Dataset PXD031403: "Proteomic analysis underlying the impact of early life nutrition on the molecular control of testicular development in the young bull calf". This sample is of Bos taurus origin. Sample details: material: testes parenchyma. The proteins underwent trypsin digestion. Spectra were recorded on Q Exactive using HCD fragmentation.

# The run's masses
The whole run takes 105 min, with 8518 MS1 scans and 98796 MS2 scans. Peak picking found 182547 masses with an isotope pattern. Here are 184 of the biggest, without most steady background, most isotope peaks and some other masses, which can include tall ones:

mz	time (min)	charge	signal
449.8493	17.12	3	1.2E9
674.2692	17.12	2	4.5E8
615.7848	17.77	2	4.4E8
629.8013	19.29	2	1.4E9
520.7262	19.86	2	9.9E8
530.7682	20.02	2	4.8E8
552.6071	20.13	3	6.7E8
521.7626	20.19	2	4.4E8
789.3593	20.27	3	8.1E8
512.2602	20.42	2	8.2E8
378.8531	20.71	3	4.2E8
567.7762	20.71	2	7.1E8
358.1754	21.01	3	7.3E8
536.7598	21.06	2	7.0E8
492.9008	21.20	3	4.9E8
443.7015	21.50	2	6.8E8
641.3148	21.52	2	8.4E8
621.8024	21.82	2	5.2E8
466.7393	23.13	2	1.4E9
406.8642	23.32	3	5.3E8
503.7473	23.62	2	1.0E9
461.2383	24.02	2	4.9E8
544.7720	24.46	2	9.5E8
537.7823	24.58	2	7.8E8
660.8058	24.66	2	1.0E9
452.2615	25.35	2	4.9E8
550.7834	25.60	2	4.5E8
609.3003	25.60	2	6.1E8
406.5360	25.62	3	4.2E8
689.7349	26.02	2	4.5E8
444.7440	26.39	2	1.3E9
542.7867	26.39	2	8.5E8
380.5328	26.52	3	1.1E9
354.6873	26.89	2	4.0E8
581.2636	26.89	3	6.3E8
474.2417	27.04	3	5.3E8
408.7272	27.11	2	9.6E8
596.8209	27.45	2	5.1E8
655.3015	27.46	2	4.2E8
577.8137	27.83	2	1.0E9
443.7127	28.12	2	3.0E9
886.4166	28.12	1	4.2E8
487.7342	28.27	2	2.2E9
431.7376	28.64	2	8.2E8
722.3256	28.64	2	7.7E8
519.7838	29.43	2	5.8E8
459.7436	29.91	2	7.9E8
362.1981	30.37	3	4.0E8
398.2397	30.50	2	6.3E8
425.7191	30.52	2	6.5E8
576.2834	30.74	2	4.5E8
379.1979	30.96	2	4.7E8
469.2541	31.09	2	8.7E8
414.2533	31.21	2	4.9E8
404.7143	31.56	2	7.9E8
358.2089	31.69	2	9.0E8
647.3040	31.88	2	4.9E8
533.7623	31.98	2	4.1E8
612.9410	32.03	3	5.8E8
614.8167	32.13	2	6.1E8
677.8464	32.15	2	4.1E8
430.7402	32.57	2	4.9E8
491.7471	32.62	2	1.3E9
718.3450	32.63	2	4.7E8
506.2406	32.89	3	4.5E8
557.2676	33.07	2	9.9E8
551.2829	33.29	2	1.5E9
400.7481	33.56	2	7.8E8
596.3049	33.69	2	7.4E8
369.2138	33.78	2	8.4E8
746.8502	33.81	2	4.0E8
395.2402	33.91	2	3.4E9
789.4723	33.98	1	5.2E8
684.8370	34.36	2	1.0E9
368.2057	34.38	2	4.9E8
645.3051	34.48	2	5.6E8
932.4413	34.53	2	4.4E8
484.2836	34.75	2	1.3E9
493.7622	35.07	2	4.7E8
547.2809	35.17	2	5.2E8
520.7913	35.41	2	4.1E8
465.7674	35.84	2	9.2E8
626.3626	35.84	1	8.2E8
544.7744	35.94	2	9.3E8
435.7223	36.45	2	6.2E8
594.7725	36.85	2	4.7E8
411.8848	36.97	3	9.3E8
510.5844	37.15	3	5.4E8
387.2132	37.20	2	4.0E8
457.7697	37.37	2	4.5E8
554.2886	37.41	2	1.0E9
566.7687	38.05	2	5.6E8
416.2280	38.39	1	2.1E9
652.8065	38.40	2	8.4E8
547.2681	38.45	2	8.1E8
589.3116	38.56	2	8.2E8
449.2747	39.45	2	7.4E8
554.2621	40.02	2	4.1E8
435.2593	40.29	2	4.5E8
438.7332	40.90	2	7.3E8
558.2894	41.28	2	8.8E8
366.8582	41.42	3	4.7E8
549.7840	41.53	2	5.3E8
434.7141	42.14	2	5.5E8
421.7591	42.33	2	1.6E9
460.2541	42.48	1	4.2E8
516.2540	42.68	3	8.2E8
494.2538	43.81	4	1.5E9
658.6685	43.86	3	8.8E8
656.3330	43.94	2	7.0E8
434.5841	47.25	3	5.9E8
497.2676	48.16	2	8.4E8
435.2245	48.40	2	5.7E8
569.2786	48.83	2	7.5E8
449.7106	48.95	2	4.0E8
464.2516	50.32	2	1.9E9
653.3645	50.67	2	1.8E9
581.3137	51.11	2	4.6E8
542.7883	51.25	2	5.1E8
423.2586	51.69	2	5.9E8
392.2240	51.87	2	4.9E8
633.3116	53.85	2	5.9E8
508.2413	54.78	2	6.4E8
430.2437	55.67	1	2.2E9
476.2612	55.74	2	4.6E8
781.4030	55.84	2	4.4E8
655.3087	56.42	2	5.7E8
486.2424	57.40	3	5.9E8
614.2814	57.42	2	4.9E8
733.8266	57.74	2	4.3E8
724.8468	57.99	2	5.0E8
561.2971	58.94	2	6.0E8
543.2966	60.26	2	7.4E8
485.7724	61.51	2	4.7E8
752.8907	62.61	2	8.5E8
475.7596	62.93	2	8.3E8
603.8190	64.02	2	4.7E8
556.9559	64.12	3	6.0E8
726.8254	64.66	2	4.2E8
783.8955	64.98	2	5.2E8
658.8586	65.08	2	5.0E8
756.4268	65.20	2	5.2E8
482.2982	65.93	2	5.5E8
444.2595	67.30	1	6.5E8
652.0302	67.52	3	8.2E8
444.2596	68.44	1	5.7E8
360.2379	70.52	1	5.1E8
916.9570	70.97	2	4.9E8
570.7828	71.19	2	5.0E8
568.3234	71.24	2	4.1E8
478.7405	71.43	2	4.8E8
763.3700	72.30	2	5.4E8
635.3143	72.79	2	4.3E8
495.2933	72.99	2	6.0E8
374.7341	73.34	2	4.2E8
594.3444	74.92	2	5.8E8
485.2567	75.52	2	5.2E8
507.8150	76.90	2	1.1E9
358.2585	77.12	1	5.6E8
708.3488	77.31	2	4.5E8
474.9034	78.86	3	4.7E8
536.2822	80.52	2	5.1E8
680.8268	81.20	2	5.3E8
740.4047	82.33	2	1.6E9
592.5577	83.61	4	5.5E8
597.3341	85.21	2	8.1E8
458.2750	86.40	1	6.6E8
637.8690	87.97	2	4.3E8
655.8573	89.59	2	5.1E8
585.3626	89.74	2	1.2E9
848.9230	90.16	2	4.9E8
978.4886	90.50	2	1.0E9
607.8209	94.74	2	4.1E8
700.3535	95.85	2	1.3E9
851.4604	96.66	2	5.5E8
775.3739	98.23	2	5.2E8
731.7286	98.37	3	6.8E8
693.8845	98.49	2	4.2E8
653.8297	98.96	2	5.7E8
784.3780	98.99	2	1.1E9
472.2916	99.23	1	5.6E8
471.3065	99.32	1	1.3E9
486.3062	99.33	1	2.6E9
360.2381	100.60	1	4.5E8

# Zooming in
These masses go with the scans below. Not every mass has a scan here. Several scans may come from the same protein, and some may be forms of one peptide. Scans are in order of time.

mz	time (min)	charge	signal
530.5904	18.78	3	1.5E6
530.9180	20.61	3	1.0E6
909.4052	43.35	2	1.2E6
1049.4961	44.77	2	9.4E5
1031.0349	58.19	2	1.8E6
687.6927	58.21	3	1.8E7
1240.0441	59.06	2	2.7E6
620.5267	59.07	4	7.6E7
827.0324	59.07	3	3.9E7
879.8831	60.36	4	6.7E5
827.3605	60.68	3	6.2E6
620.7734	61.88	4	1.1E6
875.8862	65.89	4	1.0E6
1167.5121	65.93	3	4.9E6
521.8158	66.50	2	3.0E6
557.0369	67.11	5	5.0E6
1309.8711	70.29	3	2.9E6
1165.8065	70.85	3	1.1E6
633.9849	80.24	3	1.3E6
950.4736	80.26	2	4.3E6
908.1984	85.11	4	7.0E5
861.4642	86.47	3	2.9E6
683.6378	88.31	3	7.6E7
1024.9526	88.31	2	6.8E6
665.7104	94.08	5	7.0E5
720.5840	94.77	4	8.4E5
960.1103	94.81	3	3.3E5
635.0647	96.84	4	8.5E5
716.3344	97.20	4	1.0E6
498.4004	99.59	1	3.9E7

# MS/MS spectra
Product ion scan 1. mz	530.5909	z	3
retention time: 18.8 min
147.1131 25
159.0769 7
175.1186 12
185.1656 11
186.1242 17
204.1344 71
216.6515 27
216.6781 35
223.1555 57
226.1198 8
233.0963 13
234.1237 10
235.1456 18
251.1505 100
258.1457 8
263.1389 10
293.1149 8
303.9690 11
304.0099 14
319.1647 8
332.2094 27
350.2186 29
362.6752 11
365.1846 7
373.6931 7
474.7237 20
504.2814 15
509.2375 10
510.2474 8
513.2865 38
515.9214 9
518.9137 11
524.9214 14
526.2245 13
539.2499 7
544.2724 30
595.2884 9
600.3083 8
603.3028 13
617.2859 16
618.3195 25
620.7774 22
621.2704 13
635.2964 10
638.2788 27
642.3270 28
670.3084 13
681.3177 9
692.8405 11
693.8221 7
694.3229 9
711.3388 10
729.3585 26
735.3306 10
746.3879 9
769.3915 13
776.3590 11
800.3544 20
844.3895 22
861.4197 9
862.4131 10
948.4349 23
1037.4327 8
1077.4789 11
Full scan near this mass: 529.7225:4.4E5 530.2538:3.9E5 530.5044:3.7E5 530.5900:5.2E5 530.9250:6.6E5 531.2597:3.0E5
Fragment ions:
- y1+, 147.1131
- y2+, 204.1344
- y3+, 319.1647
- y4+, 504.2814
- y5+, 618.3195
- y6+, 746.3879
- y6++, 373.6931
- y7+, 861.4197
- y8+, 948.4349
- y8++, 474.7237
- y9+, 1077.4789
- y9++, 539.2499
- y10++, 620.7774
- y11++, 670.3084
- b2+, 251.1505
- b3+, 350.2186
- b4+, 513.2865
- b5+, 642.3270
- b6+, 729.3585
- b6++, 365.1846
- b7+, 844.3895
- b11++, 693.8221
- y2-H2O+, 186.1242
- y5-H2O+, 600.3083
- b3-H2O+, 332.2094
- b6-H2O+, 711.3388
- a2+, 223.1555
- p-NH3+++, 524.9214
- int VY-CO, 235.1456
- int VY, 263.1389
- int YE, 293.1149
- b11++ isotope, 694.3229
Suggested sequence: HLVYESDQNK[Carbamidomethyl]DGK
How sure: probable
From: Calumenin (CALU, Q3T0K1)

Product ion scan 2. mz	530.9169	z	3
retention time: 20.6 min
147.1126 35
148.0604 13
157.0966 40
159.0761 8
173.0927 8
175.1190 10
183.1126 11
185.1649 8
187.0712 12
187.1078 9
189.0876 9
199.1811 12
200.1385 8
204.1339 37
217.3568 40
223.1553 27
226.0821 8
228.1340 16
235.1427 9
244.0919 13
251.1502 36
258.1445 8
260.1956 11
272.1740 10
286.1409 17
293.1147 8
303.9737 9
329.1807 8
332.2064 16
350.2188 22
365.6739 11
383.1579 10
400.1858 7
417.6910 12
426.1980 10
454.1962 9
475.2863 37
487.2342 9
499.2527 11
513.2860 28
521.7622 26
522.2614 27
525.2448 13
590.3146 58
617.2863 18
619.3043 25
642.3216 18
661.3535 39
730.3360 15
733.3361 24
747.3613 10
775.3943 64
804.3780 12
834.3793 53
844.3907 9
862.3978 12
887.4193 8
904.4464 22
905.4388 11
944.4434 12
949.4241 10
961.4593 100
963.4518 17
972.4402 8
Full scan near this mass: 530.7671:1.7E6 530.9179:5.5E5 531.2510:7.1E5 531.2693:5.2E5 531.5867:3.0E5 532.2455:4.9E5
Compared with scan 1, the neutral mass is about 0.98 Da heavier. Recurring here: that scan's b2+, b3+, b4+, b5+, b7+, y1+ and y2+. Moved by the same mass: scan 1's y5+ to 619.3043, y6+ to 747.3613, y7+ to 862.3978, y8+ to 949.4241.
Fragment ions:
- y1+, 147.1126
- y2+, 204.1339
- y5+, 619.3043
- y6+, 747.3613
- y7+, 862.3978
- y8+, 949.4241
- b2+, 251.1502
- b3+, 350.2188
- b4+, 513.2860
- b5+, 642.3216
- b7+, 844.3907
- b8+, 972.4402
- y2-NH3+, 187.1078
- y6-NH3+, 730.3360
- y6-NH3++, 365.6739
- b3-H2O+, 332.2064
- a2+, 223.1553
- a8+, 944.4434
- p-NH3+++, 525.2448
Suggested sequence: HLVYESDQNK[Carboxymethyl]DGK
How sure: favoured
From: Calumenin (CALU, Q3T0K1), if the peptide is right

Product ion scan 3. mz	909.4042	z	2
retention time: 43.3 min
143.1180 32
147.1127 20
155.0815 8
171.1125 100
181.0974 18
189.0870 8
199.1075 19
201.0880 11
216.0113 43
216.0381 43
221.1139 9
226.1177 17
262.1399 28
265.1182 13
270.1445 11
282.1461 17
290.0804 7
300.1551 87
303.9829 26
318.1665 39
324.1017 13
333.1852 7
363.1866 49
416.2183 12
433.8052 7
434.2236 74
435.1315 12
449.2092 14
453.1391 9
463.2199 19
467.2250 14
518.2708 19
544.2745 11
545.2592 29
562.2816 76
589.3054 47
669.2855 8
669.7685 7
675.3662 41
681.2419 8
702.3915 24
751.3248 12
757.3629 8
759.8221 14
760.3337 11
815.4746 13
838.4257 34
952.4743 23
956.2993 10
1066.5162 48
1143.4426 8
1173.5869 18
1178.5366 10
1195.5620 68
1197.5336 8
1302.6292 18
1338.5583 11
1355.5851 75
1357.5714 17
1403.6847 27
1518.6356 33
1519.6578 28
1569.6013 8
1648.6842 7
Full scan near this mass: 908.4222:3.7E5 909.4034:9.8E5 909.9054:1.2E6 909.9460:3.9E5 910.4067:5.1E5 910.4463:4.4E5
Fragment ions:
- y1+, 147.1127
- y2+, 262.1399
- y3+, 363.1866
- y4+, 434.2236
- y5+, 562.2816
- y6+, 675.3662
- y7+, 838.4257
- y8+, 952.4743
- y9+, 1066.5162
- y10+, 1195.5620
- y11+, 1355.5851
- y12+, 1518.6356
- y12++, 759.8221
- b2+, 171.1125
- b3+, 300.1551
- b4+, 463.2199
- b9+, 1143.4426
- y4-H2O+, 416.2183
- y5-H2O+, 544.2745
- y5-NH3+, 545.2592
- y10-NH3+, 1178.5366
- y11-NH3+, 1338.5583
- y11-H2O++, 669.2855
- y12-NH3++, 751.3248
- b3-H2O+, 282.1461
- a2+, 143.1180
- int AE, 201.0880
- int C[Carbamidomethyl]E, 290.0804
- int YC[Carbamidomethyl], 324.1017
Suggested sequence: VAEYC[Carbamidomethyl]ENNYIQATDK
How sure: secure
From: Abl interactor 1 (ABI1, A0AAA9U0N9)
Further peaks fit a co-eluting peptide: TSVQTEDDQLIAGQSAR (2+), giving b2+ 189.0870, y3+ 333.1852, y5+ 518.2708, y6+ 589.3054, y7+ 702.3915, y8+ 815.4746, y11+ 1173.5869, y12+ 1302.6292

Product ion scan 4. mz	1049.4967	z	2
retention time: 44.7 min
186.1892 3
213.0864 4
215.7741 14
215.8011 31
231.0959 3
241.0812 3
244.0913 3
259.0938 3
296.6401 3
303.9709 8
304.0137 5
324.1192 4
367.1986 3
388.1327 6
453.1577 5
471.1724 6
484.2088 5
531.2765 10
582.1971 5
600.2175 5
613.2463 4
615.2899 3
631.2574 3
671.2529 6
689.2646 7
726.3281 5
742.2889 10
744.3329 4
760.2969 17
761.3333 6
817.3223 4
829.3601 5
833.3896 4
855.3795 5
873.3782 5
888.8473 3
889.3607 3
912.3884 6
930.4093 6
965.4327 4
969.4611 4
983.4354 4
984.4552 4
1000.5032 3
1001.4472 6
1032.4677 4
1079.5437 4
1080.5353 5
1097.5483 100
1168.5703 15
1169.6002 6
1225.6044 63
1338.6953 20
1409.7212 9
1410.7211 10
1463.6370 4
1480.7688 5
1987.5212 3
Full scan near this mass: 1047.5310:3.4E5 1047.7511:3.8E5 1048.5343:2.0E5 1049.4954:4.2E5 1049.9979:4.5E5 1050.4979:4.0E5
Fragment ions:
- y5+, 531.2765
- y10+, 1000.5032
- y11+, 1097.5483
- y12+, 1168.5703
- y13+, 1225.6044
- y14+, 1338.6953
- y15+, 1409.7212
- y16+, 1480.7688
- b2+, 259.0938
- b3+, 388.1327
- b6+, 689.2646
- b7+, 760.2969
- b8+, 873.3782
- b9+, 930.4093
- b10+, 1001.4472
- y7-NH3+, 744.3329
- y11-H2O+, 1079.5437
- y11-NH3+, 1080.5353
- b2-H2O+, 241.0812
- b4-H2O+, 471.1724
- b5-H2O+, 600.2175
- b6-H2O+, 671.2529
- b7-H2O+, 742.2889
- b8-H2O+, 855.3795
- b9-H2O+, 912.3884
- b10-H2O+, 983.4354
- a2+, 231.0959
- y15+ isotope, 1410.7211
Suggested sequence: EEETEAAIGAPPAATEGPETK
How sure: secure
From: Transcription intermediary factor 1-beta (TRIM28, E1BJG5)

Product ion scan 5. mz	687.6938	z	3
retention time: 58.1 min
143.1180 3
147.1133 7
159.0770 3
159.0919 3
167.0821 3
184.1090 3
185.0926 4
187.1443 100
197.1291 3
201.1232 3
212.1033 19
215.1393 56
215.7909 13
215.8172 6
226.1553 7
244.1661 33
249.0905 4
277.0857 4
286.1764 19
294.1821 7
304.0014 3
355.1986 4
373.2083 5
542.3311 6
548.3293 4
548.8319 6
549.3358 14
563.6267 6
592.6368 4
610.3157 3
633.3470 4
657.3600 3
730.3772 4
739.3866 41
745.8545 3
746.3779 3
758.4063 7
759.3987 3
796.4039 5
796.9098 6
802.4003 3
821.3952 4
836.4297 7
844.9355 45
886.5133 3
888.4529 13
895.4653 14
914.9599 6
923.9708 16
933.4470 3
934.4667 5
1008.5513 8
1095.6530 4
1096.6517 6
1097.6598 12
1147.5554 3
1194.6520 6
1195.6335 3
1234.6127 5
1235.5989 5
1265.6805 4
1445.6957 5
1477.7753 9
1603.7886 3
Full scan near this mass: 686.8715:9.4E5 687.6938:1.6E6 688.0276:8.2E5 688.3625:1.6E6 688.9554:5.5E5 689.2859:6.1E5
Fragment ions:
- y1+, 147.1133
- y2+, 244.1661
- y5+, 542.3311
- y6+, 657.3600
- y7+, 758.4063
- y8+, 895.4653
- y9+, 1008.5513
- y11+, 1194.6520
- y12+, 1265.6805
- y12++, 633.3470
- y14+, 1477.7753
- y14++, 739.3866
- y15++, 796.4039
- y16++, 844.9355
- y17++, 888.4529
- y17+++, 592.6368
- y18++, 923.9708
- b2+, 215.1393
- b3+, 286.1764
- b4+, 373.2083
- y2-H2O+, 226.1553
- y14-H2O++, 730.3772
- y16-NH3++, 836.4297
- y18-H2O++, 914.9599
- b2-H2O+, 197.1291
- b4-H2O+, 355.1986
- a2+, 187.1443
- int AS, 159.0770
- int SP-H2O, 167.0821
- int PN-CO, 184.1090
- int SP, 185.0926
- int PN, 212.1033
- y15++ isotope, 796.9098
Suggested sequence: TLASPNPDASVLHTDQGLPK
How sure: secure
From: NADH:ubiquinone oxidoreductase subunit V3 (NDUFV3, A0A3Q1N7L1)

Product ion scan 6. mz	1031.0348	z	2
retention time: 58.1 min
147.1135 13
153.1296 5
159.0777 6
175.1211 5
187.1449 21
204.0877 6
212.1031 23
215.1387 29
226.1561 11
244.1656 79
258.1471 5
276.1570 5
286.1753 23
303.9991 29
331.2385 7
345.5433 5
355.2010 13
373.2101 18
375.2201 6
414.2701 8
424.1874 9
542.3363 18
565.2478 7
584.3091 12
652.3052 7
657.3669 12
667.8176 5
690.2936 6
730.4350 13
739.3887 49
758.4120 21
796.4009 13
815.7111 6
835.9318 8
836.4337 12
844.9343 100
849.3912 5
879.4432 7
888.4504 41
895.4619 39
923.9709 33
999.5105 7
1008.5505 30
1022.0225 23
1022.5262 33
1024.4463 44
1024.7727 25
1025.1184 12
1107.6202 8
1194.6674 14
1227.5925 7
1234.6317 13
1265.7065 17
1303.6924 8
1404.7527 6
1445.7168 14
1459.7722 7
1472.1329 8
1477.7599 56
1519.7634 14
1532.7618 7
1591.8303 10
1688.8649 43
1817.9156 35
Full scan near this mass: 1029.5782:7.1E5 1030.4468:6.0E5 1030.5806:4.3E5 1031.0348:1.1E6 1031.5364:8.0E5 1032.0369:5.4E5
Same neutral mass as scan 5, in a different charge state and at about the same time. Shared peaks include that scan's y11+, y12+, y14+, y14++, y15++, y16++, y17++ and y18++.
Fragment ions:
- y1+, 147.1135
- y2+, 244.1656
- y4+, 414.2701
- y5+, 542.3363
- y6+, 657.3669
- y7+, 758.4120
- y8+, 895.4619
- y9+, 1008.5505
- y10+, 1107.6202
- y11+, 1194.6674
- y12+, 1265.7065
- y14+, 1477.7599
- y14++, 739.3887
- y15+, 1591.8303
- y15++, 796.4009
- y16+, 1688.8649
- y16++, 844.9343
- y17++, 888.4504
- y18++, 923.9709
- b2+, 215.1387
- b3+, 286.1753
- b4+, 373.2101
- b6+, 584.3091
- b15+, 1519.7634
- b18+, 1817.9156
- y2-H2O+, 226.1561
- y14-H2O+, 1459.7722
- y16-H2O++, 835.9318
- y16-NH3++, 836.4337
- y17-H2O++, 879.4432
- b4-H2O+, 355.2010
- a2+, 187.1449
- p-H2O++, 1022.0225
- p-NH3++, 1022.5262
- int AS, 159.0777
- int PN, 212.1031
- int ASV, 258.1471
- int PNPD, 424.1874
Suggested sequence: TLASPNPDASVLHTDQGLPK
How sure: secure
From: NADH:ubiquinone oxidoreductase subunit V3 (NDUFV3, A0A3Q1N7L1)

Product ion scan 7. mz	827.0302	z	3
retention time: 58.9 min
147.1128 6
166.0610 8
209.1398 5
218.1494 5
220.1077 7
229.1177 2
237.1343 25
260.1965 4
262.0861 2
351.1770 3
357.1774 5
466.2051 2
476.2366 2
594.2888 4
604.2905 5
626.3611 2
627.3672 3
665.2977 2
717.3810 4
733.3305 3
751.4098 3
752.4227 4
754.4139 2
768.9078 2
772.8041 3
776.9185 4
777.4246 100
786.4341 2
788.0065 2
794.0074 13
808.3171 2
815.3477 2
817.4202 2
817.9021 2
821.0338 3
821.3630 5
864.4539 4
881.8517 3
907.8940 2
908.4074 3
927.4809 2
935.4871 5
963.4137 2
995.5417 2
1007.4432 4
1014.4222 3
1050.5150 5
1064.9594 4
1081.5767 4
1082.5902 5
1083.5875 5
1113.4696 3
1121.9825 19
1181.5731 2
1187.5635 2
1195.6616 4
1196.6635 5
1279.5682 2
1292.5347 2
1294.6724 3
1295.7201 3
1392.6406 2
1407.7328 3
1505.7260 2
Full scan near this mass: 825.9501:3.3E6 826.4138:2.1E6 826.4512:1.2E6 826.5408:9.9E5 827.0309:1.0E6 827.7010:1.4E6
Fragment ions:
- y1+, 147.1128
- y2+, 218.1494
- y4+, 476.2366
- y6+, 604.2905
- y7+, 717.3810
- y8+, 864.4539
- y9+, 935.4871
- y10+, 1050.5150
- y11+, 1187.5635
- y11++, 594.2888
- y13++, 733.3305
- y16++, 907.8940
- y18++, 1007.4432
- y19++, 1064.9594
- y20++, 1121.9825
- y21+++, 794.0074
- b2+, 237.1343
- b3+, 351.1770
- b4+, 466.2051
- b6+, 665.2977
- b9+, 1014.4222
- b11+, 1292.5347
- b13++, 772.8041
- b14++, 808.3171
- b15++, 881.8517
- y17-NH3++, 963.4137
- y20-NH3++, 1113.4696
- a2+, 209.1398
- p-H2O+++, 821.0338
- p-NH3+++, 821.3630
Suggested sequence: VHNDAQSFDYDHDAFLGAEEAK
How sure: secure
From: Calumenin (CALU, Q3T0K1)

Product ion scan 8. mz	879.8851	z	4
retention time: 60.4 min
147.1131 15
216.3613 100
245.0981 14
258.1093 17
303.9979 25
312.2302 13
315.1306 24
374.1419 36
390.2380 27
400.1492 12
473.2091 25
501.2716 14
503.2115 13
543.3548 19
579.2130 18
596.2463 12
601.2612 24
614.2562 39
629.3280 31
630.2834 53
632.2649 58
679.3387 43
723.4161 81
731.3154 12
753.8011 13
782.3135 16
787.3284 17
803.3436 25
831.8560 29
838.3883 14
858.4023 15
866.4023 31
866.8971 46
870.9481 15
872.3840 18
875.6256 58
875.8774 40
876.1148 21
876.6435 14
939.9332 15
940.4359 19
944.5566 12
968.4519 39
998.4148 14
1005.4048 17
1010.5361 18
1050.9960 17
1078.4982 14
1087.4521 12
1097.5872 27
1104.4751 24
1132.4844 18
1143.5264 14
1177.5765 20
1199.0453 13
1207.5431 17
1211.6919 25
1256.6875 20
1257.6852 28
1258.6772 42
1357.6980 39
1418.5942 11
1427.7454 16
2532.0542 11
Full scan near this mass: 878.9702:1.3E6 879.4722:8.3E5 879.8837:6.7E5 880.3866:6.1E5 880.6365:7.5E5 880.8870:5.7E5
Fragment ions:
- y1+, 147.1131
- y4+, 390.2380
- y7+, 723.4161
- y10+, 1010.5361
- y11+, 1097.5872
- y13+, 1357.6980
- y13++, 679.3387
- y17++, 866.4023
- y18++, 939.9332
- y19++, 968.4519
- y21++, 1078.4982
- b7+, 632.2649
- b10+, 1005.4048
- b11+, 1104.4751
- b14+, 1418.5942
- b5-NH3+, 400.1492
- b7-H2O+, 614.2562
- b11-NH3+, 1087.4521
- p-NH3++++, 875.6256
- int QEG, 315.1306
- int PM[Oxidation]E, 374.1419
- int PM[Oxidation]EV, 473.2091
- y17++ isotope, 866.8971
- p-NH3++++ isotope, 875.8774
- y18++ isotope, 940.4359
Suggested sequence: QGSGSSQPM[Oxidation]EVQEGYGFGSDDPYSSAEPHVSGVK
How sure: probable
From: Transcription intermediary factor 1-beta (TRIM28, E1BJG5)

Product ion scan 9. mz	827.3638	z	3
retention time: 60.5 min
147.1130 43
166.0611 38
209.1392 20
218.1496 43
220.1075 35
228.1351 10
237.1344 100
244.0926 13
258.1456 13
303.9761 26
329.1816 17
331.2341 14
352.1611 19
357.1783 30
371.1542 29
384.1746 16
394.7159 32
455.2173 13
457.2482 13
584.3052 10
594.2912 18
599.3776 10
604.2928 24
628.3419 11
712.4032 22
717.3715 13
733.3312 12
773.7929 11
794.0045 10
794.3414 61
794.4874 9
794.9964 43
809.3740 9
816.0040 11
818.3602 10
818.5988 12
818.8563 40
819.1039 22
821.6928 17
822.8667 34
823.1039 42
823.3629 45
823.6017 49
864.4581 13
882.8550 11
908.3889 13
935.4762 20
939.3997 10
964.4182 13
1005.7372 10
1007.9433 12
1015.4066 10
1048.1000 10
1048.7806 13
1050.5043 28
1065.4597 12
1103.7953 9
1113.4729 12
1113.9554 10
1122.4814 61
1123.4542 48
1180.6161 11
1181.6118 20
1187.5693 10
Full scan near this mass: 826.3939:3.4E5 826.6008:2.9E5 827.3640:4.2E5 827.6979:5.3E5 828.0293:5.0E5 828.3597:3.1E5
Relative to scan 7, this peptide measures about 1.00 Da heavier. Recurring here: scan 7's y6+, y7+, y8+, y9+, y10+, y11+, y11++ and y13++. Shifted by that mass, divided by the ion's charge: scan 7's b9+ to 1015.4066, y20++ to 1122.4814.
Fragment ions:
- y1+, 147.1130
- y2+, 218.1496
- y6+, 604.2928
- y7+, 717.3715
- y8+, 864.4581
- y9+, 935.4762
- y10+, 1050.5043
- y11+, 1187.5693
- y11++, 594.2912
- y13++, 733.3312
- y20++, 1122.4814
- b2+, 237.1344
- b3+, 352.1611
- b9+, 1015.4066
- y3-H2O+, 329.1816
- y20-H2O++, 1113.4729
- y20-NH3++, 1113.9554
- b20-NH3++, 1123.4542
- a2+, 209.1392
- p-NH3+++, 821.6928
Suggested sequence: VHN[Deamidated]DAQSFDYDHDAFLGAEEAK
How sure: uncertain
Alternative assignments: VHNDAQ[Deamidated]SFDYDHDAFLGAEEAK [outside chance]
From: Calumenin (CALU, Q3T0K1), if the peptide is right

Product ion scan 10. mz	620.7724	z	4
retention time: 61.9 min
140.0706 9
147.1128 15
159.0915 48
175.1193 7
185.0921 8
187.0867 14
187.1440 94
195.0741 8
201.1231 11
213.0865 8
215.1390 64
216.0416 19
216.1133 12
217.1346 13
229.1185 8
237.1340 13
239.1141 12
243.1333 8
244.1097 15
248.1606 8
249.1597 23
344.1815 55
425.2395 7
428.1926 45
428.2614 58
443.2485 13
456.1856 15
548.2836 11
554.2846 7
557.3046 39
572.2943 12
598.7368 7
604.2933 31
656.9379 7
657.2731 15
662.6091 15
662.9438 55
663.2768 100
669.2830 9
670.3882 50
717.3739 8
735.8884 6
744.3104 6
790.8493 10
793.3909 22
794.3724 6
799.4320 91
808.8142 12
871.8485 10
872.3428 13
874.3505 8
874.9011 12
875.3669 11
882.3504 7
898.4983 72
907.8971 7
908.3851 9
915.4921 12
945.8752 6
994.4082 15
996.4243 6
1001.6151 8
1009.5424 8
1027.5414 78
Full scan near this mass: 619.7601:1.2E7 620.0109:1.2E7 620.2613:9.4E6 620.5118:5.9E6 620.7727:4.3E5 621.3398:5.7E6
Compared with scan 7, the neutral mass is about 0.99 Da heavier. Recurring here: scan 7's b2+, y1+, y6+, y7+ and y16++. Shifted by that mass, divided by the ion's charge: that scan's b14++ to 808.8142, b15++ to 882.3504.
Fragment ions:
- y1+, 147.1128
- y6+, 604.2933
- y7+, 717.3739
- y14++, 790.8493
- y16++, 907.8971
- b2+, 237.1340
- b14++, 808.8142
- b15++, 882.3504
- y2-NH3+, 201.1231
- b18-NH3++, 994.4082
Suggested sequence: VHN[Deamidated]DAQSFDYDHDAFLGAEEAK
How sure: uncertain
Alternative assignments: VHNDAQ[Deamidated]SFDYDHDAFLGAEEAK [outside chance]
From: Calumenin (CALU, Q3T0K1), if the peptide is right

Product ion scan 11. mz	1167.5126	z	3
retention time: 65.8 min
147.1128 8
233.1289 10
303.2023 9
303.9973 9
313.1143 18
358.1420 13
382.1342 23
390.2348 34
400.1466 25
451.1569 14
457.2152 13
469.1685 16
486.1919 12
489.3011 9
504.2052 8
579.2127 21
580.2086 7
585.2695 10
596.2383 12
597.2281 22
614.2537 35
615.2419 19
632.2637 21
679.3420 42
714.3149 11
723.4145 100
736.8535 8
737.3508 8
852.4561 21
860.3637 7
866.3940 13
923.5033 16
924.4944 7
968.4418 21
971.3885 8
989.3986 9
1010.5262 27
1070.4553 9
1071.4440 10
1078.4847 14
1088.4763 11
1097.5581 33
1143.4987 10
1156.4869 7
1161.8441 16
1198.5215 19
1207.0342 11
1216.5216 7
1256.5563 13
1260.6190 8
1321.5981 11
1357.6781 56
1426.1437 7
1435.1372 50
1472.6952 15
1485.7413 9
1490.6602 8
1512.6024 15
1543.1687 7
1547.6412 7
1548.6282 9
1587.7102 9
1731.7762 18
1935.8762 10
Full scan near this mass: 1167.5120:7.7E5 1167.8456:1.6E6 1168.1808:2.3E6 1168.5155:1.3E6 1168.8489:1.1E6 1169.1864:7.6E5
Against scan 8, the neutral mass is about 16.00 Da lighter. The peaks in common include that scan's y4+, y7+, y10+, y13+, y13++, y17++, y19++ and y21++. Moved by the same mass: that scan's b10+ to 989.3986, b11+ to 1088.4763.
Fragment ions:
- y1+, 147.1128
- y3+, 303.2023
- y4+, 390.2348
- y5+, 489.3011
- y7+, 723.4145
- y8+, 852.4561
- y9+, 923.5033
- y10+, 1010.5262
- y11+, 1097.5581
- y12+, 1260.6190
- y13+, 1357.6781
- y13++, 679.3420
- y14+, 1472.6952
- y14++, 736.8535
- y15+, 1587.7102
- y17+, 1731.7762
- y17++, 866.3940
- y19+, 1935.8762
- y19++, 968.4418
- y21++, 1078.4847
- y23++, 1207.0342
- y24++, 1256.5563
- y27++, 1435.1372
- b6+, 504.2052
- b7+, 632.2637
- b9+, 860.3637
- b10+, 989.3986
- b11+, 1088.4763
- b12+, 1216.5216
- y27-H2O++, 1426.1437
- y28-NH3++, 1490.6602
- b4-NH3+, 313.1143
- b5-NH3+, 400.1466
- b6-H2O+, 486.1919
- b7-H2O+, 614.2537
- b7-NH3+, 615.2419
- b10-H2O+, 971.3885
- b11-H2O+, 1070.4553
- b11-NH3+, 1071.4440
- b12-H2O+, 1198.5215
- b15-H2O+, 1547.6412
- b15-NH3+, 1548.6282
- p-NH3+++, 1161.8441
- int PME, 358.1420
- int PMEVQ, 585.2695
- int PMEVQE, 714.3149
- y14++ isotope, 737.3508
Suggested sequence: QGSGSSQPMEVQEGYGFGSDDPYSSAEPHVSGVK
How sure: secure
From: Transcription intermediary factor 1-beta (TRIM28, E1BJG5)

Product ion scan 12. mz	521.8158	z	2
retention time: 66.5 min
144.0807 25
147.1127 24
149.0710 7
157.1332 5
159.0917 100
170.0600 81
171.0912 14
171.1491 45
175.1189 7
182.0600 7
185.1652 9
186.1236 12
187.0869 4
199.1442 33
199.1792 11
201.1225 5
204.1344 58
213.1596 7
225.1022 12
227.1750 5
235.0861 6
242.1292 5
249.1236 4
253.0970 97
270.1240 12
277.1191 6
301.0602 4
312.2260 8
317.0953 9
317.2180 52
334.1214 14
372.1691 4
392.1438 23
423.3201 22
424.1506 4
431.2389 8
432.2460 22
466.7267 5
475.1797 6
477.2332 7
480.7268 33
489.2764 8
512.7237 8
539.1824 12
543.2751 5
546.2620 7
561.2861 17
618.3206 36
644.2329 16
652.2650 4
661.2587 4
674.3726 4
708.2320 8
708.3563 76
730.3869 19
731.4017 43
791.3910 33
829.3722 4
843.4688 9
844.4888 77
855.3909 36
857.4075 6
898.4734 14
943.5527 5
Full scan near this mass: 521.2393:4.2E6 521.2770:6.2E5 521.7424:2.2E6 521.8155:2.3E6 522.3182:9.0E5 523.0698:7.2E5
Fragment ions:
- y1+, 175.1189
- y4+, 489.2764
- y5+, 618.3206
- y6+, 731.4017
- y7+, 844.4888
- y8+, 943.5527
- b2+, 199.1442
- b3+, 312.2260
- a2+, 171.1491
Suggested sequence: VVLLENLSR
How sure: secure
From: Cullin 7 (CUL7, E1BK00)

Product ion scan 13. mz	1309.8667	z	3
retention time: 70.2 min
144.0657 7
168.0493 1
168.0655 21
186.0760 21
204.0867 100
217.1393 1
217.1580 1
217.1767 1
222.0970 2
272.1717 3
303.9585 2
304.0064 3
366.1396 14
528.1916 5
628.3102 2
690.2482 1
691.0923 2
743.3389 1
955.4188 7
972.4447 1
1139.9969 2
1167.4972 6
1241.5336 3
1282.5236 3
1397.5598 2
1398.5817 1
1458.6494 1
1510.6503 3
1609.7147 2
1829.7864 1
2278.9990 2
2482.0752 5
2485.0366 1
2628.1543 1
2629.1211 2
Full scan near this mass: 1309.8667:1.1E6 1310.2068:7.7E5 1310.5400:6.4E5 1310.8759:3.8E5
Fragment ions:
- y5+, 628.3102
- y6+, 743.3389
- y8+, 955.4188
- y10+, 1167.4972
- y11+, 1282.5236
- y12+, 1397.5598
- y13+, 1510.6503
- y14+, 1609.7147
- y16+, 1829.7864
- ox HexNAc fragment, 144.0657
- ox HexNAc-2H2O, 168.0655
- ox HexNAc-H2O, 186.0760
- ox HexNAc, 204.0867
- ox HexHexNAc, 366.1396
- ox Hex2HexNAc, 528.1916
- Y0++, 1139.9969
- Y1++, 1241.5336
- Y0+, 2278.9990
- Y1+, 2482.0752
- Y1+Fuc+, 2628.1543
Suggested sequence: NATYGYVLDDPDPDDGFNYK, glycosylated (about 1648 Da of glycan, composition uncertain), taking the precursor as the M+1 isotope peak
How sure: probable
From: a variant or close relative of Calumenin (CALU, Q3T0K1)

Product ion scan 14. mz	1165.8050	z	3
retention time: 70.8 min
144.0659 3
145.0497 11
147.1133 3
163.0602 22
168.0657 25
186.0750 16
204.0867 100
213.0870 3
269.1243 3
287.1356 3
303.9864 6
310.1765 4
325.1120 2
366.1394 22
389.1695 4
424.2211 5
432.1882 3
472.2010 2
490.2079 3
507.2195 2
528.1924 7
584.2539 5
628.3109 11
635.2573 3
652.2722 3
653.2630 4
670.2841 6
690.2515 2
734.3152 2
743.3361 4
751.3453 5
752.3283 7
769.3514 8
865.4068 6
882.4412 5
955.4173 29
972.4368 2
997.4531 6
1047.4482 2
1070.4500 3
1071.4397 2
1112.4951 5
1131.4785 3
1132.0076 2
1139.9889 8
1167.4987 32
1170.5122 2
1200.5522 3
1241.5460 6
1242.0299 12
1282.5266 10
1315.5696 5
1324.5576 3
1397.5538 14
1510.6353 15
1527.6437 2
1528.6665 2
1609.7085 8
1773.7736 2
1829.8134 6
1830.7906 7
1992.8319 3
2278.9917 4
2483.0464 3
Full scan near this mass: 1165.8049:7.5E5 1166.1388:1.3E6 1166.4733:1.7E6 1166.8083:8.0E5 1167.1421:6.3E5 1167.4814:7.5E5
Fragment ions:
- y1+, 147.1133
- y2+, 310.1765
- y3+, 424.2211
- y5+, 628.3109
- y6+, 743.3361
- y8+, 955.4173
- y9+, 1070.4500
- y10+, 1167.4987
- y10++, 584.2539
- y11+, 1282.5266
- y12+, 1397.5538
- y13+, 1510.6353
- y14+, 1609.7085
- y16+, 1829.8134
- y17+, 1992.8319
- y18++, 1047.4482
- b3+, 287.1356
- b5+, 507.2195
- b6+, 670.2841
- b7+, 769.3514
- b8+, 882.4412
- b9+, 997.4531
- b10+, 1112.4951
- b12+, 1324.5576
- b3-H2O+, 269.1243
- b4-H2O+, 432.1882
- b6-H2O+, 652.2722
- b6-NH3+, 653.2630
- b7-H2O+, 751.3453
- b7-NH3+, 752.3283
- b8-NH3+, 865.4068
- ox HexNAc fragment, 144.0659
- ox HexNAc-2H2O, 168.0657
- ox HexNAc-H2O, 186.0750
- ox HexNAc, 204.0867
- ox HexHexNAc, 366.1394
- ox Hex2HexNAc, 528.1924
- Y0++, 1139.9889
- Y1++, 1241.5460
- Y0+, 2278.9917
- int DP, 213.0870
Suggested sequence: N[Glycan:HexNAc2Hex5]ATYGYVLDDPDPDDGFNYK
How sure: probable
From: a variant or close relative of Calumenin (CALU, Q3T0K1)

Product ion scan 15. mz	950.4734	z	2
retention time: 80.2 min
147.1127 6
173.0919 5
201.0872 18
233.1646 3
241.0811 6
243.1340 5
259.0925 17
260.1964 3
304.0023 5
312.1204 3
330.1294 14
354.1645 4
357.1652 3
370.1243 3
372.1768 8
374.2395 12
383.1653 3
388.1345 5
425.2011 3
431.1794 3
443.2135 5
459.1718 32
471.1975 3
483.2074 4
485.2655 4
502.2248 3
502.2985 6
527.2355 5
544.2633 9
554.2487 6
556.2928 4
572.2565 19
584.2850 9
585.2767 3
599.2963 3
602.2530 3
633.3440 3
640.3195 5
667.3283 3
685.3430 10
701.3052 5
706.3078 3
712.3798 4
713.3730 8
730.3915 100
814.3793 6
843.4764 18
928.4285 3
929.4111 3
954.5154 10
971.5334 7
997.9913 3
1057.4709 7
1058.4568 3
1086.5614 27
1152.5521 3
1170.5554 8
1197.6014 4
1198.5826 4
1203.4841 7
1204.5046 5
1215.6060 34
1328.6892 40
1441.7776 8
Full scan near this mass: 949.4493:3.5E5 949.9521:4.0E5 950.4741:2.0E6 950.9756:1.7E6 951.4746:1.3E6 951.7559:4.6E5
Fragment ions:
- y1+, 147.1127
- y2+, 260.1964
- y3+, 374.2395
- y4+, 502.2985
- y5+, 633.3440
- y6+, 730.3915
- y7+, 843.4764
- y8+, 971.5334
- y9+, 1086.5614
- y10+, 1215.6060
- y11+, 1328.6892
- y12+, 1441.7776
- b2+, 201.0872
- b3+, 330.1294
- b4+, 459.1718
- b5+, 572.2565
- b6+, 685.3430
- b7+, 814.3793
- b8+, 929.4111
- b9+, 1057.4709
- b10+, 1170.5554
- y8-NH3+, 954.5154
- y10-H2O+, 1197.6014
- y10-NH3+, 1198.5826
- y10-H2O++, 599.2963
- y12-H2O++, 712.3798
- b3-H2O+, 312.1204
- b5-H2O+, 554.2487
- b6-H2O+, 667.3283
- b10-H2O+, 1152.5521
- a2+, 173.0919
- a4+, 431.1794
- a5+, 544.2633
- int EE-H2O, 241.0811
- int EI, 243.1340
- int EE, 259.0925
- int EEI-H2O, 354.1645
- int EEE-H2O, 370.1243
- int EEI, 372.1768
- int EEE, 388.1345
- int PMQNL, 584.2850
Suggested sequence: AEEEILEDQLPMQNLK
How sure: secure
From: NADH:ubiquinone oxidoreductase subunit V3 (NDUFV3, A0A3Q1N7L1)

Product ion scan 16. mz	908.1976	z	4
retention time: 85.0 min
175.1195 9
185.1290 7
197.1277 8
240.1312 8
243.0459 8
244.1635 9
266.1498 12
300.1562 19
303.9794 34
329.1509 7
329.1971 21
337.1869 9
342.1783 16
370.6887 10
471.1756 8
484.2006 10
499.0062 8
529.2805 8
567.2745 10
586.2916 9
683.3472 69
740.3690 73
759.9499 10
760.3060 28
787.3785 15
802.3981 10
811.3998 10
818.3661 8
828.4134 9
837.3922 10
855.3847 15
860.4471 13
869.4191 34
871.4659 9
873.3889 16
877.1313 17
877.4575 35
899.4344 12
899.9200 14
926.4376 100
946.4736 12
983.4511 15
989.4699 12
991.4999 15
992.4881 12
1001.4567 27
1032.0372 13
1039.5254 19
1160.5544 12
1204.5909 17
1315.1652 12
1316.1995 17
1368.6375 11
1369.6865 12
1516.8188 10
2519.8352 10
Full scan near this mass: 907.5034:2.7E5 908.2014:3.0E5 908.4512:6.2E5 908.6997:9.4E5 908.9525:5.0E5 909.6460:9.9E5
Relative to scan 4, this peptide measures about 1531.78 Da heavier. Shared peaks include that scan's b7+, b8+ and b10+.
Fragment ions:
- y1+, 175.1195
- y3+, 329.1971
- y5+, 529.2805
- y6+, 586.2916
- y7+, 683.3472
- y7++, 342.1783
- y8+, 740.3690
- y8++, 370.6887
- y9+, 869.4191
- y10+, 926.4376
- y11+, 1039.5254
- y21++, 1032.0372
- y27++, 1315.1652
- y27+++, 877.1313
- b7+, 760.3060
- b8+, 873.3889
- b10+, 1001.4567
- y19-NH3++, 946.4736
- b4-H2O+, 471.1756
- b8-H2O+, 855.3847
- b10-H2O+, 983.4511
- int AI, 185.1290
- int PV, 197.1277
- int APP, 266.1498
- int LGE, 300.1562
- int APPA, 337.1869
Suggested sequence: EEETEAAIGAPPAATEGPETKPVLMALGEGPGAEGPR
How sure: probable
From: Transcription intermediary factor 1-beta (TRIM28, E1BJG5)

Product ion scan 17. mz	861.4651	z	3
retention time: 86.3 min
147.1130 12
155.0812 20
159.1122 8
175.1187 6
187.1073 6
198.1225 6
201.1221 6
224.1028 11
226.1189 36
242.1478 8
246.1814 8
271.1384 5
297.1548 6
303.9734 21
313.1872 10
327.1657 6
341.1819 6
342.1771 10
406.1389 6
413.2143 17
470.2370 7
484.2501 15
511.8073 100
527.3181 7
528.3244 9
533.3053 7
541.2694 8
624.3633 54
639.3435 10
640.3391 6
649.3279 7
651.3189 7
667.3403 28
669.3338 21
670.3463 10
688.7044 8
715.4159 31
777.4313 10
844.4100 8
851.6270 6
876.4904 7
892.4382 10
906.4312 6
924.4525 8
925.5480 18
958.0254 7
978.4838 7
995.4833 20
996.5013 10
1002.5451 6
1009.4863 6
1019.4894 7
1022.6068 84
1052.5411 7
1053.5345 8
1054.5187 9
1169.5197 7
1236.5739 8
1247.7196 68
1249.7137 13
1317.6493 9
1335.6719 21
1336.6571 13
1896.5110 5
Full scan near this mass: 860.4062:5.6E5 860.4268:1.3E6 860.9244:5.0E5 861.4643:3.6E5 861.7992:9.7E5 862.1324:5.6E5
Fragment ions:
- y1+, 147.1130
- y2+, 246.1814
- y7+, 715.4159
- y9+, 925.5480
- y10+, 1022.6068
- y10++, 511.8073
- y13+, 1247.7196
- y13++, 624.3633
- b4+, 271.1384
- b5+, 342.1771
- b6+, 413.2143
- b7+, 484.2501
- b8+, 541.2694
- b9+, 669.3338
- b12+, 924.4525
- b13+, 995.4833
- b17+, 1335.6719
- b9-H2O+, 651.3189
- b17-H2O+, 1317.6493
- int PG, 155.0812
- int QP-CO, 198.1225
- int QP, 226.1189
- int PGTA, 327.1657
- int PSGV, 341.1819
- int PGAPPL, 533.3053
Suggested sequence: GAAAAAAGQPGTAPSGVPGAPPLPGMAIVK
How sure: secure
From: Transcription intermediary factor 1-beta (TRIM28, E1BJG5)

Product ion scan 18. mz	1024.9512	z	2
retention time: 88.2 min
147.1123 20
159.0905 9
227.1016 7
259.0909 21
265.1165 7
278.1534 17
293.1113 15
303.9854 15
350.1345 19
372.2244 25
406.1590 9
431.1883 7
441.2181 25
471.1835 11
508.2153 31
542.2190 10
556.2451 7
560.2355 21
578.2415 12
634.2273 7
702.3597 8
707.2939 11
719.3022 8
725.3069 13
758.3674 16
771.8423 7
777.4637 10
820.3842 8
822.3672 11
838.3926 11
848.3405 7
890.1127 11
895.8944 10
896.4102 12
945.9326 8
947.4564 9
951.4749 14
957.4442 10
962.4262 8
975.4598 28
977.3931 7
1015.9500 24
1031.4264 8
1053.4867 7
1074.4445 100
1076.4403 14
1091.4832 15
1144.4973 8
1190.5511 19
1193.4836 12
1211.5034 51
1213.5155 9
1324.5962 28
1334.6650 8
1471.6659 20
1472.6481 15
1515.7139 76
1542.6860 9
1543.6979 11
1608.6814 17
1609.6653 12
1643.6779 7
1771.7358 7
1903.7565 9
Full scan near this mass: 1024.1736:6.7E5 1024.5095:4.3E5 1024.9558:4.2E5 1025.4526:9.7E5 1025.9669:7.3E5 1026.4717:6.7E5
Fragment ions:
- y1+, 147.1123
- y2+, 278.1534
- y3+, 441.2181
- y4+, 556.2451
- y5+, 719.3022
- y6+, 848.3405
- y7+, 977.3931
- y8+, 1074.4445
- y9+, 1211.5034
- y10+, 1324.5962
- y11+, 1471.6659
- y12+, 1542.6860
- y12++, 771.8423
- y13++, 822.3672
- y14++, 895.8944
- b2+, 259.0909
- b3+, 406.1590
- b5+, 578.2415
- b6+, 725.3069
- b7+, 838.3926
- b8+, 975.4598
- b13+, 1608.6814
- b14+, 1771.7358
- y9-H2O+, 1193.4836
- b5-H2O+, 560.2355
- b6-H2O+, 707.2939
- b7-H2O+, 820.3842
- b8-H2O+, 957.4442
- a8+, 947.4564
- p-H2O++, 1015.9500
- int PE, 227.1016
- int EY-CO, 265.1165
- int EY, 293.1113
- y12+ isotope, 1543.6979
Suggested sequence: EEFTAFLHPEEYDYMK
How sure: secure
From: Calumenin (CALU, Q3T0K1)

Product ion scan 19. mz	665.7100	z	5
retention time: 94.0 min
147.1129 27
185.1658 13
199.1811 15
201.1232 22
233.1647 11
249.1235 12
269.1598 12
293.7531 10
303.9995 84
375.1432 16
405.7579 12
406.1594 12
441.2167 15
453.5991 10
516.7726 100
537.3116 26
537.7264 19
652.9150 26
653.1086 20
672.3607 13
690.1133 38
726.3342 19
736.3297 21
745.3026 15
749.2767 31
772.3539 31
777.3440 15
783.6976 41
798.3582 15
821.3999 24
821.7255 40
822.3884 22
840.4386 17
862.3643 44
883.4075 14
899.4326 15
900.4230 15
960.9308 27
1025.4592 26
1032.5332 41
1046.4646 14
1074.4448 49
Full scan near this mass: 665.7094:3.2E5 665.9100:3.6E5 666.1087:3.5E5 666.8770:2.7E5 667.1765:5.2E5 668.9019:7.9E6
Fragment ions:
- y1+, 147.1129
- y3+, 441.2167
- y8+, 1074.4448
- y8++, 537.7264
- y11++, 736.3297
- y17+++, 726.3342
- y19+++, 783.6976
- y20+++, 821.3999
- b7+, 749.2767
- b7++, 375.1432
- b8+, 862.3643
- b8-CH4SO+, 798.3582
- int EEF, 406.1594
Suggested sequence: M[Oxidation]ADKDGDLIATKEEFTAFLHPEEYDYMK as its M+1 isotope
How sure: probable
From: Calumenin (CALU, Q3T0K1)

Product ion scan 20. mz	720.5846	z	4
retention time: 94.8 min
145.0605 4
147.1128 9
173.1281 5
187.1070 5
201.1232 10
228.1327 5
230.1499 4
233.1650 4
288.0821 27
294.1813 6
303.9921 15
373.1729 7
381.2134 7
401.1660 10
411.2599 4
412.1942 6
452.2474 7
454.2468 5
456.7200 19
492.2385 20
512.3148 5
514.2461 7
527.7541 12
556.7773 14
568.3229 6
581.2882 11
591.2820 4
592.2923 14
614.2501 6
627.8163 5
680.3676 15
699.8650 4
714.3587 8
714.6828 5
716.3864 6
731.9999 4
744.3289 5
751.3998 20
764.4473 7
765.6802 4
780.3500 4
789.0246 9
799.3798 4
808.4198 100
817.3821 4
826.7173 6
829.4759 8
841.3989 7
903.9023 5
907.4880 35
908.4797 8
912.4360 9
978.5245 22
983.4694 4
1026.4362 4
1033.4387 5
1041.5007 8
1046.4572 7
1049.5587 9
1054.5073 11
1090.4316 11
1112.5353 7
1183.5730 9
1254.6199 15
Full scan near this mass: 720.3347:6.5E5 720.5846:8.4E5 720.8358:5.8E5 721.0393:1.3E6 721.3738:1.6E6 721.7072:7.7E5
Fragment ions:
- y1+, 147.1128
- y8+, 1090.4316
- y9++, 614.2501
- y11++, 744.3289
- y14++, 903.9023
- y19+++, 789.0246
- y20+++, 826.7173
- b3+, 288.0821
- b4+, 401.1660
- b5+, 514.2461
- y2-CH4SO+, 230.1499
- y8-CH4SO+, 1026.4362
- b10-H2O+, 1054.5073
- b10-H2O++, 527.7541
- a2+, 145.0605
- a4+, 373.1729
Suggested sequence: DGDLIATKEEFTAFLHPEEYDYM[Oxidation]K as its M+1 isotope
How sure: favoured
Alternative assignments: DGDLIATKEEFTAFLHP[Oxidation]EEYDYMK as its M+1 isotope [outside chance]
From: Calumenin (CALU, Q3T0K1)

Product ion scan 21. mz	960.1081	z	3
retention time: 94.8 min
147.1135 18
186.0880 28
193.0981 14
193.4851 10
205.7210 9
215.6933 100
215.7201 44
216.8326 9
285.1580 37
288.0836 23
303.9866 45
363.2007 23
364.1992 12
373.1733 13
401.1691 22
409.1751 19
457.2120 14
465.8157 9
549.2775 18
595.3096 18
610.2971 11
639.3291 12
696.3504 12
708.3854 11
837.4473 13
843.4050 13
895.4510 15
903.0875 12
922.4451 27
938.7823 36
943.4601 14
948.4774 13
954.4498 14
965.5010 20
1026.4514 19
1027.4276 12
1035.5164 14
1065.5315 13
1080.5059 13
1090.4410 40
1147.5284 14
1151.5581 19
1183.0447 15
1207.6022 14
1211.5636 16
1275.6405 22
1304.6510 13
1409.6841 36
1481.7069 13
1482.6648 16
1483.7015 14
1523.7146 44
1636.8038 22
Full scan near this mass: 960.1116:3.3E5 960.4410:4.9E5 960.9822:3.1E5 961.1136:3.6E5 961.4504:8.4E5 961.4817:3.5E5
Fragment ions:
- y1+, 147.1135
- y3+, 457.2120
- y8+, 1090.4410
- y18++, 1147.5284
- y19++, 1183.0447
- b3+, 288.0836
- b4+, 401.1691
- b11++, 610.2971
- b13++, 696.3504
- b21++, 1211.5636
- y8-CH4SO+, 1026.4514
- a4+, 373.1733
- p-CH4SO+++, 938.7823
- p-NH3+++, 954.4498
Suggested sequence: DGDLIATKEEFTAFLHPEEYDYM[Oxidation]K
How sure: probable
From: Calumenin (CALU, Q3T0K1)

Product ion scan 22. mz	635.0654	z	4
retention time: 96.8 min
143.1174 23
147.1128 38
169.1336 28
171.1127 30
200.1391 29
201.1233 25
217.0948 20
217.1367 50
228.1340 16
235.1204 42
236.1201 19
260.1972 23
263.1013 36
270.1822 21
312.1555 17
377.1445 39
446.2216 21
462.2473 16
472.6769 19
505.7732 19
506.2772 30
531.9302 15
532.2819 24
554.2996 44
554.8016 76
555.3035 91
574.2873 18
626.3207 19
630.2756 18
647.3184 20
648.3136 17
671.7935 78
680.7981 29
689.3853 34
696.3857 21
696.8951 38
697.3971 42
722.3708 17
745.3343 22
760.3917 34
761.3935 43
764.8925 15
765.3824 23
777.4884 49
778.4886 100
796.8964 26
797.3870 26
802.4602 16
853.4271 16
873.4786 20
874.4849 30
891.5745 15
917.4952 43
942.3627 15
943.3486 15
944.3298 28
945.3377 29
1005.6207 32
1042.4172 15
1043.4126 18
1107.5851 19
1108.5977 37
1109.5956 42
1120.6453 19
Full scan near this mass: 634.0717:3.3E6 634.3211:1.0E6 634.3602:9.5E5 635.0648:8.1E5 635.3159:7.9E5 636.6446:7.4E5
Fragment ions:
- y1+, 147.1128
- y4+, 462.2473
- y6+, 689.3853
- y7+, 802.4602
- y8+, 917.4952
- b2+, 228.1340
- b6+, 745.3343
- b10++, 630.2756
- b11++, 680.7981
- b11-H2O++, 671.7935
- a2+, 200.1391
Suggested sequence: NLQHHDYSTYTFLDLNLDLSK
How sure: probable
From: NADH:ubiquinone oxidoreductase subunit V3 (NDUFV3, A0A3Q1N7L1)

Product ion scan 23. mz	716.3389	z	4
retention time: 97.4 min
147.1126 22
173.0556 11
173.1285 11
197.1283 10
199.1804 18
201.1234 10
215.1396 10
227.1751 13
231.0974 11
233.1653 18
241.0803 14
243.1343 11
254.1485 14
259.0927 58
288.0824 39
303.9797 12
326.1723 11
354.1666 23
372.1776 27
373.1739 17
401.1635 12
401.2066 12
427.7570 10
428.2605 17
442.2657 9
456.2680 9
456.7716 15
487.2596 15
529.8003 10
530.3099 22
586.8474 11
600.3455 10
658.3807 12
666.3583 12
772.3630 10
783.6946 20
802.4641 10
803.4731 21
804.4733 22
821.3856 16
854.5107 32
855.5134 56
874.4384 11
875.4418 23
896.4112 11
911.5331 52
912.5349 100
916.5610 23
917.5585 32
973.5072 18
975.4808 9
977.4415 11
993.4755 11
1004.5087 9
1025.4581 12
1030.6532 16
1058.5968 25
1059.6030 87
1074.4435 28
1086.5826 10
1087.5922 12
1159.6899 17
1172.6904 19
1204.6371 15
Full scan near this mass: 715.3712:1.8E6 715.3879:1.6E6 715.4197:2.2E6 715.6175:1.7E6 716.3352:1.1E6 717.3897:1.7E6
Against scan 21, this peptide measures about 15.98 Da lighter. The peaks in common include that scan's b3+, b4+ and y1+. Shifted by that mass: that scan's y8+ to 1074.4435.
Fragment ions:
- y1+, 147.1126
- y8+, 1074.4435
- y19+++, 783.6946
- y20+++, 821.3856
- b2+, 173.0556
- b3+, 288.0824
- b4+, 401.1635
- a4+, 373.1739
Suggested sequence: DGDLIATKEEFTAFLHPEEYDYMK
How sure: probable
From: Calumenin (CALU, Q3T0K1)
Further peaks fit a co-eluting peptide: EEIFGPVQEILR (2+), giving b2+ 259.0927, b3+ 372.1776, y7+ 854.5107, y8+ 911.5331, y9+ 1058.5968

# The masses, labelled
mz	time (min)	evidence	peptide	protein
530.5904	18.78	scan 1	HLVYESDQNK[Carbamidomethyl]DGK	CALU
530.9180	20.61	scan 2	HLVYESDQNK[Carboxymethyl]DGK (uncertain)	CALU, if the peptide is right
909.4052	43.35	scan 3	VAEYC[Carbamidomethyl]ENNYIQATDK	ABI1
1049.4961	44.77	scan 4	EEETEAAIGAPPAATEGPETK	TRIM28
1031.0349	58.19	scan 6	TLASPNPDASVLHTDQGLPK	NDUFV3
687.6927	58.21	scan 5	TLASPNPDASVLHTDQGLPK	NDUFV3
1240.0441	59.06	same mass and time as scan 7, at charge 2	VHNDAQSFDYDHDAFLGAEEAK	CALU
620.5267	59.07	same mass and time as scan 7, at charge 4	VHNDAQSFDYDHDAFLGAEEAK	CALU
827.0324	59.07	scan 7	VHNDAQSFDYDHDAFLGAEEAK	CALU
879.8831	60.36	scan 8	QGSGSSQPM[Oxidation]EVQEGYGFGSDDPYSSAEPHVSGVK	TRIM28
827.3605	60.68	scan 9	VHN[Deamidated]DAQSFDYDHDAFLGAEEAK (uncertain)	CALU, if the peptide is right
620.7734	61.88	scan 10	VHN[Deamidated]DAQSFDYDHDAFLGAEEAK (uncertain)	CALU, if the peptide is right
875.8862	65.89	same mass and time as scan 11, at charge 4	QGSGSSQPMEVQEGYGFGSDDPYSSAEPHVSGVK	TRIM28
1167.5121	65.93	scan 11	QGSGSSQPMEVQEGYGFGSDDPYSSAEPHVSGVK	TRIM28
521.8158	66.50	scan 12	VVLLENLSR	CUL7
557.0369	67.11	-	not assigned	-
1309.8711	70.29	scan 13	NATYGYVLDDPDPDDGFNYK with an N-glycan of about 1648 Da, composition not settled, taking the precursor as the M+1 isotope peak	a variant or close relative of CALU
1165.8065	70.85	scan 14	N[Glycan:HexNAc2Hex5]ATYGYVLDDPDPDDGFNYK	a variant or close relative of CALU
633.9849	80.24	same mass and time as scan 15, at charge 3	AEEEILEDQLPMQNLK	NDUFV3
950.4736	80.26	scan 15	AEEEILEDQLPMQNLK	NDUFV3
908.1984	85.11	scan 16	EEETEAAIGAPPAATEGPETKPVLMALGEGPGAEGPR	TRIM28
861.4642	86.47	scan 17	GAAAAAAGQPGTAPSGVPGAPPLPGMAIVK	TRIM28
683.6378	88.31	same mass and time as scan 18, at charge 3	EEFTAFLHPEEYDYMK	CALU
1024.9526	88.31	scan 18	EEFTAFLHPEEYDYMK	CALU
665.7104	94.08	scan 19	M[Oxidation]ADKDGDLIATKEEFTAFLHPEEYDYMK as its M+1 isotope	CALU
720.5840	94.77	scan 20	DGDLIATKEEFTAFLHPEEYDYM[Oxidation]K as its M+1 isotope (site uncertain)	CALU
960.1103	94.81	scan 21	DGDLIATKEEFTAFLHPEEYDYM[Oxidation]K	CALU
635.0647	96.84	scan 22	NLQHHDYSTYTFLDLNLDLSK	NDUFV3
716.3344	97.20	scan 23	DGDLIATKEEFTAFLHPEEYDYMK	CALU
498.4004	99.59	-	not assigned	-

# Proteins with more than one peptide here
- Scans 1, 7, 13, 14, 18, 19, 20, 21 and 23: 6 peptides of Calumenin (CALU, Q3T0K1) or of its close relatives. Scans 2, 9 and 10 may belong here too.
- Scans 4, 8, 11, 16 and 17: 4 peptides of Transcription intermediary factor 1-beta (TRIM28, E1BJG5). These scans cover residues 439-472 and 528-594 of its 838 residues.
- Scans 5, 6, 15 and 22: 3 peptides of NADH:ubiquinone oxidoreductase subunit V3 (NDUFV3, A0A3Q1N7L1). These scans cover residues 132-151, 404-419 and 477-497 of its 512 residues.